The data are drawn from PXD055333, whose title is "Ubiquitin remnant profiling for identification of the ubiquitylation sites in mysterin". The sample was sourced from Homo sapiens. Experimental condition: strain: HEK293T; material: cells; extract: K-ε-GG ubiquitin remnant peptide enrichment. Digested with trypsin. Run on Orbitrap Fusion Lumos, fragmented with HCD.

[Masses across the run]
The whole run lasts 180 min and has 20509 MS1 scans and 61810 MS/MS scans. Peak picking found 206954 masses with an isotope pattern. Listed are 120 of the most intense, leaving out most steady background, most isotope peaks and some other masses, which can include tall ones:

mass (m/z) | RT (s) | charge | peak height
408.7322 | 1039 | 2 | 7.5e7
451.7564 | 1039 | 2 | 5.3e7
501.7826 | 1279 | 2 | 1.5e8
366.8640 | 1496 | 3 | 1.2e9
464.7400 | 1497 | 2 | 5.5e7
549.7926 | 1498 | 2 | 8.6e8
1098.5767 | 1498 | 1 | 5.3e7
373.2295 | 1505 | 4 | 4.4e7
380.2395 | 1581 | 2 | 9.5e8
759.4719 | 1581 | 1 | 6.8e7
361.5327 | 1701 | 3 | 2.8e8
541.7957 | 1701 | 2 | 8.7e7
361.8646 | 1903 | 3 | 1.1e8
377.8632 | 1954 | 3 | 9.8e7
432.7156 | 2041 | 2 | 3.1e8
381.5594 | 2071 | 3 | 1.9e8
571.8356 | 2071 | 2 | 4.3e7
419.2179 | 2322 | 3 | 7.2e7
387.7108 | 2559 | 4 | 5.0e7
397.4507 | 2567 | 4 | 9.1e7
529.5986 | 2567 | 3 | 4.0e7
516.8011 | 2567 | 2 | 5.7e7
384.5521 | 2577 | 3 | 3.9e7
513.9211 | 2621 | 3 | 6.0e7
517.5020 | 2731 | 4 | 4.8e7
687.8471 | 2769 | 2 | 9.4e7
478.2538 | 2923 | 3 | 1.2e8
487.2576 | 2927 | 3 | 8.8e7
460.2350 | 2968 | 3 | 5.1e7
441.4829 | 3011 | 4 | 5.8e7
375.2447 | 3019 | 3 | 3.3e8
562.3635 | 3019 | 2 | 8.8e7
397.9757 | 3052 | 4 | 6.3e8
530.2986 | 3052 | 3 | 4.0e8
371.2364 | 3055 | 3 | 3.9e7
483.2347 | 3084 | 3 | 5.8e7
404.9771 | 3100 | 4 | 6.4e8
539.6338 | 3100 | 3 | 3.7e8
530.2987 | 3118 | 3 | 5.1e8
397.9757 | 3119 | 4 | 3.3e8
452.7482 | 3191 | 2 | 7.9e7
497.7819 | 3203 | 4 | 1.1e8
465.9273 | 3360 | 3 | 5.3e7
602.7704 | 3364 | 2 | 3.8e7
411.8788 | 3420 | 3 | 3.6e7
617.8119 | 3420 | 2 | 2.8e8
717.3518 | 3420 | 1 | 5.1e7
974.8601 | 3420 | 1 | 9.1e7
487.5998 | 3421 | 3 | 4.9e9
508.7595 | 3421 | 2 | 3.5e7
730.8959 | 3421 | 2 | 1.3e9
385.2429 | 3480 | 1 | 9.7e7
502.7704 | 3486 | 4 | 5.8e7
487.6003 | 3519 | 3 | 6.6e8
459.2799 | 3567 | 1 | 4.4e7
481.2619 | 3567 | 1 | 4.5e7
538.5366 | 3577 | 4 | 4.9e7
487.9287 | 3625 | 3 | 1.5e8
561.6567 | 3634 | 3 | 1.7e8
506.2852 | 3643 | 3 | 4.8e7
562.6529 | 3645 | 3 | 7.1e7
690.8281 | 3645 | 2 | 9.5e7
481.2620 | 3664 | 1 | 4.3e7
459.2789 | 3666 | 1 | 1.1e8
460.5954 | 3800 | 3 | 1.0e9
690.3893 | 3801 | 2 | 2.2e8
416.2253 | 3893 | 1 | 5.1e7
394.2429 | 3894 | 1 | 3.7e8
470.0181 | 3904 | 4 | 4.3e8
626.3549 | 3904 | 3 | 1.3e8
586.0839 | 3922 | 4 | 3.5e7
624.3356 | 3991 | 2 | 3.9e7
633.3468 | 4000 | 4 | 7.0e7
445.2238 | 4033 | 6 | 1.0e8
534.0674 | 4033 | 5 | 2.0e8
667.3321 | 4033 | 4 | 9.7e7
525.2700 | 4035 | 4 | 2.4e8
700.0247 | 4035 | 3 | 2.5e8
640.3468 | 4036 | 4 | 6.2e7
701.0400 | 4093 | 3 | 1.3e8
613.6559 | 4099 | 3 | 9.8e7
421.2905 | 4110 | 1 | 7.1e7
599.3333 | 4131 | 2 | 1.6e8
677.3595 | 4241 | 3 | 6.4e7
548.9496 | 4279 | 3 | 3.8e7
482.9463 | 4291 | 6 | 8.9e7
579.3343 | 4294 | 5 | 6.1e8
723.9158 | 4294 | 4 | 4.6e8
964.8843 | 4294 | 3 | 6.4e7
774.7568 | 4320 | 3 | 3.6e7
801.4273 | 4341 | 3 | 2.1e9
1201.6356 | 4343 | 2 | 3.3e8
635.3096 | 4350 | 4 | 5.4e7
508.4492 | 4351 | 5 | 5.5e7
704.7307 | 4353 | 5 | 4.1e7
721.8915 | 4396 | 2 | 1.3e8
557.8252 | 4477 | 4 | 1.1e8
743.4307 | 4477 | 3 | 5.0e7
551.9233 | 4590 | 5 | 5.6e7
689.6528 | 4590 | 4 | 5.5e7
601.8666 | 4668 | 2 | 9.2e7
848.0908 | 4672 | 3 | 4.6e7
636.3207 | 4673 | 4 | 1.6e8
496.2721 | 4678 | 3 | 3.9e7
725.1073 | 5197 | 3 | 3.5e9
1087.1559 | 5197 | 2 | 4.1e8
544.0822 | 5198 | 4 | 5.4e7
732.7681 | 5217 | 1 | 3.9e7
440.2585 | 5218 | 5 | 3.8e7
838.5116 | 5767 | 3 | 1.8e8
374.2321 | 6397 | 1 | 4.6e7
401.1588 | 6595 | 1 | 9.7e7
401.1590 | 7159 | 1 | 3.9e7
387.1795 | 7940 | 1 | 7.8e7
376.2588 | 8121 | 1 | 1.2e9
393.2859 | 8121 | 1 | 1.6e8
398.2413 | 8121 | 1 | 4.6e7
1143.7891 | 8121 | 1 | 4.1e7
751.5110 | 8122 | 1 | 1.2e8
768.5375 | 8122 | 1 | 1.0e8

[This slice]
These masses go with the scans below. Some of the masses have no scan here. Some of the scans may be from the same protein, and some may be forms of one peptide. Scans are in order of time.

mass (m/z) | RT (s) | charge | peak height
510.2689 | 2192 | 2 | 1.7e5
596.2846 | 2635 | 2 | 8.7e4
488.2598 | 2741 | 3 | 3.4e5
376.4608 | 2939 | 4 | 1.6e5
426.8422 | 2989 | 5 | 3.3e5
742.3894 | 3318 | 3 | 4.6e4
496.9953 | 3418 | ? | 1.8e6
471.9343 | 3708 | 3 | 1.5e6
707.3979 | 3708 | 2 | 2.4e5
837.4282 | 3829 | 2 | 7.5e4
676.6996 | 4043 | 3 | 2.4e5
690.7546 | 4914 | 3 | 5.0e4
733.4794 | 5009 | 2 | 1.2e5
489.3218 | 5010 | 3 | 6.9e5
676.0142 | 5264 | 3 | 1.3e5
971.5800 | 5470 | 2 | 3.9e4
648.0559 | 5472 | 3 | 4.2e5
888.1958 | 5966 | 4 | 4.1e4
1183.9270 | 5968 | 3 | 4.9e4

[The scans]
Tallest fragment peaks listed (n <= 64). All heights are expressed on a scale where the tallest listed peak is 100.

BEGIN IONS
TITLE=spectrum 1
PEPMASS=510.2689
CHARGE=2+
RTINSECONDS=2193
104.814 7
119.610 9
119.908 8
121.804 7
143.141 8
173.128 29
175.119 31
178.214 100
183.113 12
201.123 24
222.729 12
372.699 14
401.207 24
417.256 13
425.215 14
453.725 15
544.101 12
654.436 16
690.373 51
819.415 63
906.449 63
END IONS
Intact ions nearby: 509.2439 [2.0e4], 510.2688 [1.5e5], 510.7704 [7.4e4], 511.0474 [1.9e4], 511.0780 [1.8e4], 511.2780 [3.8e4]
First choice: LSEC[Carbamidomethyl]LK[GG]R (near certain)
Peak assignments:
ion	m/z
a2	173.128
y1	175.119
b2-H2O	183.113
b2	201.123
y5-H2O^2+	401.207
y2	417.256
y6^2+	453.725
y4	690.373
y5	819.415
y6	906.449

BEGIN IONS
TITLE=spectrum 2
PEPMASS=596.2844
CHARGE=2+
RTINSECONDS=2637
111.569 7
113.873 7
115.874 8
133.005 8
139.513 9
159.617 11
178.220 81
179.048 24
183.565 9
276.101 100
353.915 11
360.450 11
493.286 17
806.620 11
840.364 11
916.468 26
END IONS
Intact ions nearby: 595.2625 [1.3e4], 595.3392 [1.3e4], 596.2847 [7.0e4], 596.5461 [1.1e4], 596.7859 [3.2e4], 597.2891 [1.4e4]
First choice: M[Oxidation]QM[Oxidation]ELSHKR (toss-up)
Peak assignments:
ion	m/z
b2	276.101
y7	916.468

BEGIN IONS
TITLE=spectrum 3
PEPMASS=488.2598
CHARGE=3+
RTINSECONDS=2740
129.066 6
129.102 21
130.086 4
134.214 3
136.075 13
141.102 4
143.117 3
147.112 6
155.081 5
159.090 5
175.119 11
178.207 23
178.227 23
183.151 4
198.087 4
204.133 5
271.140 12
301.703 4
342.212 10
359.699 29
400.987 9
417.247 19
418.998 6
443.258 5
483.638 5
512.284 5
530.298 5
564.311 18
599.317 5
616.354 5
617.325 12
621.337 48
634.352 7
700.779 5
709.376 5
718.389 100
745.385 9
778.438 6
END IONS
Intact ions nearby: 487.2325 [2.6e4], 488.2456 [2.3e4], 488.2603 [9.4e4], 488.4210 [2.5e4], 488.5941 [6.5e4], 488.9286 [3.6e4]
First choice: VK[GG]TSSQPGFLER (near certain)
Peak assignments:
ion	m/z
int. PG	155.081
y1	175.119
b2	342.212
y6^2+	359.699
y3	417.247
b3	443.258
b4-H2O	512.284
b4	530.298
y4	564.311
b5-H2O	599.317
b5	617.325
y5	621.337
y6	718.389
b6	745.385

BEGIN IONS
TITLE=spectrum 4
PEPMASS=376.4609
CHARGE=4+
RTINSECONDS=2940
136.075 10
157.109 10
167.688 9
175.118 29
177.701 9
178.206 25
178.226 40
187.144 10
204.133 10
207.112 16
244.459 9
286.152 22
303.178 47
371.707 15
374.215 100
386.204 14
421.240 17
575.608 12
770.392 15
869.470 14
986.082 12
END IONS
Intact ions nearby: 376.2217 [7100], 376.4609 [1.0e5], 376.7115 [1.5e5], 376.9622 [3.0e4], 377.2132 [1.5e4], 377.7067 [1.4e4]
First choice: FSGK[GG]HVVFIAQR (very likely)
Peak assignments:
ion	m/z
y1-H2O	157.109
y1	175.118
a2	207.112
y2-NH3	286.152
y2	303.178
y3	374.215
b6	770.392
b7	869.470

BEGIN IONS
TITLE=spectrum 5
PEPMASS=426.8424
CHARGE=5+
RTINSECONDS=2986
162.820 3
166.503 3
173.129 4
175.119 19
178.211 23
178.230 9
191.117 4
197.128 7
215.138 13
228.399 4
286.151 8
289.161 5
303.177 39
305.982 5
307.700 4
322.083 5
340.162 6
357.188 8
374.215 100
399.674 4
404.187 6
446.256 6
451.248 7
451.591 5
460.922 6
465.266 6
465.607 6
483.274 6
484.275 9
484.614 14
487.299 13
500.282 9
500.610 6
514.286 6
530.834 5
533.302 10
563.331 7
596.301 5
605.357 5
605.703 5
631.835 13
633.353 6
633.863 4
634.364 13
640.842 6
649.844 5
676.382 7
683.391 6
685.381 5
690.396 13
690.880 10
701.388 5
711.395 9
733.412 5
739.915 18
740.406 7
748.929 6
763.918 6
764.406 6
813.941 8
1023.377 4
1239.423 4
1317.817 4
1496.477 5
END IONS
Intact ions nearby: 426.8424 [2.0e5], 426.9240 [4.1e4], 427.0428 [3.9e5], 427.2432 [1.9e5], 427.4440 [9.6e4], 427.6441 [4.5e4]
Compared with scan 4, the neutral mass is about 627.36 Da heavier. The peaks in common include scan 4's y1, y2 and y3.
First choice: ELEK[GG]KFSGKHVVFIAQR (toss-up); ELEKKFSGK[GG]HVVFIAQR (long shot); ELEKK[GG]FSGKHVVFIAQR (long shot)
The site of the modification is ambiguous.
Peak assignments under the best match:
ion	m/z
y1	175.119
a2	215.138
y2-NH3	286.151
y2	303.177
y3-NH3	357.188
y3	374.215
int. HVVF	483.274
y4	487.299
int. EK[GG]K	500.282
precursor^4+	533.302
b4-H2O	596.301
y5	634.364
b10-H2O^2+	640.842
b10^2+	649.844
b12-H2O^2+	739.915
b12-NH3^2+	740.406
b13-NH3^2+	813.941

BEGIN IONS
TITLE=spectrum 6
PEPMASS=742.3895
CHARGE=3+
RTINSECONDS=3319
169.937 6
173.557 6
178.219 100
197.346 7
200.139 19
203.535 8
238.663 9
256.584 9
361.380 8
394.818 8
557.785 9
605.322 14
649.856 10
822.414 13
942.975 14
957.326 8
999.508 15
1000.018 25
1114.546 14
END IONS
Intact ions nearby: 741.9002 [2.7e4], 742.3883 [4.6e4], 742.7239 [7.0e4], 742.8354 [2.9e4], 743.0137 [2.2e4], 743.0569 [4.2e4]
First choice: NILK[GG]QGIETPEDQNDLRK (toss-up)
Peak assignments:
ion	m/z
a2	200.139
y9^2+	557.785
y15^2+	942.975
y16^2+	999.508
y16^2+ iso1	1000.018
y9	1114.546

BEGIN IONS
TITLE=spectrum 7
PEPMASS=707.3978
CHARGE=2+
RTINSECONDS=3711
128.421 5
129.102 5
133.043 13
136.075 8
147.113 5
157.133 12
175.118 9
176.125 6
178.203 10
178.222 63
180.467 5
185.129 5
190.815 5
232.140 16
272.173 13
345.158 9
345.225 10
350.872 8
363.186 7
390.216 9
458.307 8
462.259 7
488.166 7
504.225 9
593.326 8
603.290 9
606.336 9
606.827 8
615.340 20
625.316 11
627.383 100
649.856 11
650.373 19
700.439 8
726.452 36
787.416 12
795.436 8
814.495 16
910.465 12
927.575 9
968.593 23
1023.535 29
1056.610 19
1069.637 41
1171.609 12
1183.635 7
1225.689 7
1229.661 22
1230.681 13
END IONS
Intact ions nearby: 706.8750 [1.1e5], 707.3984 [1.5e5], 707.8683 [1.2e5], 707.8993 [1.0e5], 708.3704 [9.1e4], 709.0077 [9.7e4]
First choice: ALC[Carbamidomethyl]TK[GG]VPELIR (near certain)
Peak assignments:
ion	m/z
imm(C(cam))	133.043
a2	157.133
y1	175.118
b2	185.129
b3	345.158
int. C[Carbamidomethyl]TK[GG]	504.225
int. C[Carbamidomethyl]TK[GG]V	603.290
y9-H2O^2+	606.336
y9-NH3^2+	606.827
y9^2+	615.340
y5	627.383
y6	726.452
b6	787.416
y7	968.593
y8	1069.637
y9	1229.661

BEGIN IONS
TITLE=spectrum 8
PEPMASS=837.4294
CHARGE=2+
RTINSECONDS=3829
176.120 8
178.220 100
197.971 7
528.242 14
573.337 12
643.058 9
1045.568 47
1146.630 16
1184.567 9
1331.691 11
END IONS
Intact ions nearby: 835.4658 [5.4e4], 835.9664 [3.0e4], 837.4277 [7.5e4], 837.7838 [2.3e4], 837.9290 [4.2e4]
First choice: [Acetyl]-ATGANATPLDFPSK[GG]K (very likely)
Peak assignments:
ion	m/z
b6	528.242
y4	573.337
y8	1045.568
y11	1331.691

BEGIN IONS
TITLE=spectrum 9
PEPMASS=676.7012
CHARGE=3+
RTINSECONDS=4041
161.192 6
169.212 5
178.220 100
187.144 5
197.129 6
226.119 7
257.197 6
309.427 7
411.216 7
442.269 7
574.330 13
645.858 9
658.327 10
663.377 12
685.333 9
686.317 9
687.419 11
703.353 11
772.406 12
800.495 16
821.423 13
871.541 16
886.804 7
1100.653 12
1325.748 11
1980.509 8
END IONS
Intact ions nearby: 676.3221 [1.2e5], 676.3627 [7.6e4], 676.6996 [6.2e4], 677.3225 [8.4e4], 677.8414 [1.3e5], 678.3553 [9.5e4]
First choice: C[Carbamidomethyl]TLTNIPQTQALLNK[GG]AK (very likely)
Peak assignments:
ion	m/z
int. LTNI	442.269
y4	574.330
y11^2+	663.377
b6-H2O	685.333
b6-NH3	686.317
y5	687.419
b6	703.353
y6	800.495
y7	871.541
y9	1100.653
y11	1325.748

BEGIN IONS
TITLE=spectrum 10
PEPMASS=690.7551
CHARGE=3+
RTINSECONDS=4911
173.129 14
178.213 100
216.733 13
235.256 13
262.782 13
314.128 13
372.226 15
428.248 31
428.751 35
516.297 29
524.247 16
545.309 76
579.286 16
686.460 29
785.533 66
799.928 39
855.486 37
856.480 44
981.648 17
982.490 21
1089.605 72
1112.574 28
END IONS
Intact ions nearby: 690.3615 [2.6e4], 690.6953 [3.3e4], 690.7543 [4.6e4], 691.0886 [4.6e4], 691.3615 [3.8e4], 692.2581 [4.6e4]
First choice: KAIIIFVPVPQLKSFQK[GG] (toss-up); KAIIIFVPVPQLK[GG]SFQK (long shot)
The site of the modification is ambiguous.
Peak assignments under the best match:
ion	m/z
y8^2+	545.309
b6	686.460
b7	785.533
b9	981.648
y8	1089.605

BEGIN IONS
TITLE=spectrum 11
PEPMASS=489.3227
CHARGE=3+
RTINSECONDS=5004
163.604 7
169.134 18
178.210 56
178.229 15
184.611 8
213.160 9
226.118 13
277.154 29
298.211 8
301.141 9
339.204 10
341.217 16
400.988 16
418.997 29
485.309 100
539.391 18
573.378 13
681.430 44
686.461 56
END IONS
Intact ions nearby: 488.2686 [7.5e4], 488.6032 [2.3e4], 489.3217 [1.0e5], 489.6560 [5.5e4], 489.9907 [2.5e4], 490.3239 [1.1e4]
First choice: KAIIIFVPVPQLK (very likely)
Peak assignments:
ion	m/z
int. PQ	226.118
int. AII	298.211
int. PQL	339.204
y6^2+	341.217
y4	485.309
b5	539.391
y6	681.430
b6	686.461

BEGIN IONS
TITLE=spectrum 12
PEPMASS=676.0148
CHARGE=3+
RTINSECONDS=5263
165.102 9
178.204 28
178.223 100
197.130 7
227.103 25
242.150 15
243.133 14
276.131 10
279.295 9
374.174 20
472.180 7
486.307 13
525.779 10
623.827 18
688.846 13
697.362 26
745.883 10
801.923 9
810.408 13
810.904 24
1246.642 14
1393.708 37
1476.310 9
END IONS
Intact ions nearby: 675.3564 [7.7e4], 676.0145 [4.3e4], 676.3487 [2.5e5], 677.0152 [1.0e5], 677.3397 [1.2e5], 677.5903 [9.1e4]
First choice: K[GG]LTGKDVNFEFPEFQL (likely); KLTGK[GG]DVNFEFPEFQL (long shot)
The site of the modification is ambiguous.
Peak assignments under the best match:
ion	m/z
y2-H2O	242.150
y2-NH3	243.133
int. EFP	374.174
b10^2+	623.827
b11-NH3^2+	688.846
b11^2+	697.362
b12^2+	745.883
b13^2+	810.408
b13^2+ iso1	810.904
b10	1246.642
b11	1393.708

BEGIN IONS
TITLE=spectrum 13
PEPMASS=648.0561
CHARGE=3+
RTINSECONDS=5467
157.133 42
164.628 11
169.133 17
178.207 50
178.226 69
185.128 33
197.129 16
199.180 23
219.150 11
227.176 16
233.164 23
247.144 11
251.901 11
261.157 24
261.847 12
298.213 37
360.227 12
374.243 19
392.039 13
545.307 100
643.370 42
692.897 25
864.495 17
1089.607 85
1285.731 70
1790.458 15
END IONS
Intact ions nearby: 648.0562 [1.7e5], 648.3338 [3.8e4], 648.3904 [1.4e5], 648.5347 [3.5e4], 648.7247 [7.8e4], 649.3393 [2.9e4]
First choice: AIIIFVPVPQLKSFQK[GG] (likely); AIIIFVPVPQLK[GG]SFQK (long shot)
The site of the modification is ambiguous.
Peak assignments under the best match:
ion	m/z
a2	157.133
int. VP-CO	169.133
b2	185.128
int. VP	197.129
int. II-CO	199.180
int. FV-CO	219.150
int. II	227.176
int. FV	247.144
y1	261.157
b3	298.213
int. IFV	360.227
int. IIF	374.243
y8^2+	545.307
y10^2+	643.370
y11^2+	692.897
y6	864.495
y8	1089.607
y10	1285.731

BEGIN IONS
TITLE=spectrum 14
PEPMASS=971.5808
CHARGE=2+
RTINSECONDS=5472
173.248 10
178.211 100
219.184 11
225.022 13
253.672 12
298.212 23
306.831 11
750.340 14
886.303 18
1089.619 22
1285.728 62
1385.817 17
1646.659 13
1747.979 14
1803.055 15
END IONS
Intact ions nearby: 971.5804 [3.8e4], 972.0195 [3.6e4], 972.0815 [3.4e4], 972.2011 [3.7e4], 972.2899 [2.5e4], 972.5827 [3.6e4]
First choice: AIIIFVPVPQLK[GG]SFQK (toss-up); AIIIFVPVPQLKSFQK[GG] (long shot)
The site of the modification is ambiguous.
Peak assignments under the best match:
ion	m/z
b3	298.212
y8	1089.619
y10	1285.728

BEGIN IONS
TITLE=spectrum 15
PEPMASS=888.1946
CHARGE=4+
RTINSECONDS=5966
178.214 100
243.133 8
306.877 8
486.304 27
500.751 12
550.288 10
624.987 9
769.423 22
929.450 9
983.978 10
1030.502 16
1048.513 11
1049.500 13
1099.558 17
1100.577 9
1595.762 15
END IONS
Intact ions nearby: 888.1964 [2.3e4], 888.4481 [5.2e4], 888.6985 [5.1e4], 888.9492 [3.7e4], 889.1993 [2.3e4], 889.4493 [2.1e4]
First choice: ITDNDIQSLVLEIEGTNVSTTYITC[Carbamidomethyl]PADPK[GG]K (very likely)
Peak assignments:
ion	m/z
int. LE	243.133
y3	486.304
y6	769.423
y7	929.450
y17^2+	983.978
y8	1030.502
y18^2+	1048.513
b10	1099.558
y13	1595.762

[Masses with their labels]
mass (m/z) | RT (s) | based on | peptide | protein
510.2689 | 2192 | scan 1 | LSEC[Carbamidomethyl]LK[GG]R | BAX
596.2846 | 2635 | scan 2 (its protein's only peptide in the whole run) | M[Oxidation]QM[Oxidation]ELSHKR (uncertain) | MAD1L1, if the peptide is right (rests on one peptide)
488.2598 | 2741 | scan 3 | VK[GG]TSSQPGFLER | TMEM43
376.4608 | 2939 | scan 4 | FSGK[GG]HVVFIAQR | RPS7
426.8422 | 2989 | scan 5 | ELEK[GG]KFSGKHVVFIAQR (site uncertain) | RPS7
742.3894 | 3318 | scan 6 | NILK[GG]QGIETPEDQNDLRK (uncertain) | SF1, if the peptide is right
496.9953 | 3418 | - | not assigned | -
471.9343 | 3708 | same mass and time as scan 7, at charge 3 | ALC[Carbamidomethyl]TK[GG]VPELIR | BAX
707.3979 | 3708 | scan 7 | ALC[Carbamidomethyl]TK[GG]VPELIR | BAX
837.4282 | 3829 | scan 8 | [Acetyl]-ATGANATPLDFPSK[GG]K | SF1
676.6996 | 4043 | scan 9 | C[Carbamidomethyl]TLTNIPQTQALLNK[GG]AK | SEC24B
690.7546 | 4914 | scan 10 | KAIIIFVPVPQLKSFQK[GG] (only a guess) | RPS7, if the peptide is right
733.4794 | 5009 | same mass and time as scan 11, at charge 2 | KAIIIFVPVPQLK | RPS7
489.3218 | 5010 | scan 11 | KAIIIFVPVPQLK | RPS7
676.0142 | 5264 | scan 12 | K[GG]LTGKDVNFEFPEFQL (site uncertain) | RPS7
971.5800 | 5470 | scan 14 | AIIIFVPVPQLK[GG]SFQK (uncertain) | RPS7, if the peptide is right
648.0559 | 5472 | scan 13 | AIIIFVPVPQLKSFQK[GG] (site uncertain) | RPS7
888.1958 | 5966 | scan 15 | ITDNDIQSLVLEIEGTNVSTTYITC[Carbamidomethyl]PADPK[GG]K | CFAP20
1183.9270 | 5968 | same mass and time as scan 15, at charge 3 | ITDNDIQSLVLEIEGTNVSTTYITC[Carbamidomethyl]PADPK[GG]K | CFAP20

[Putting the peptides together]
- Scans 1 and 7: 2 peptides of Apoptosis regulator BAX (BAX, Q07812). These scans cover residues 59-65 and 124-134 of its 192 residues.
- Scans 4, 5, 11, 12 and 13: 5 peptides of Small ribosomal subunit protein eS7 (RPS7, P62081). These scans cover residues 58-74, 82-98 and 179-194 of its 194 residues. Scans 10 and 14 may belong here too.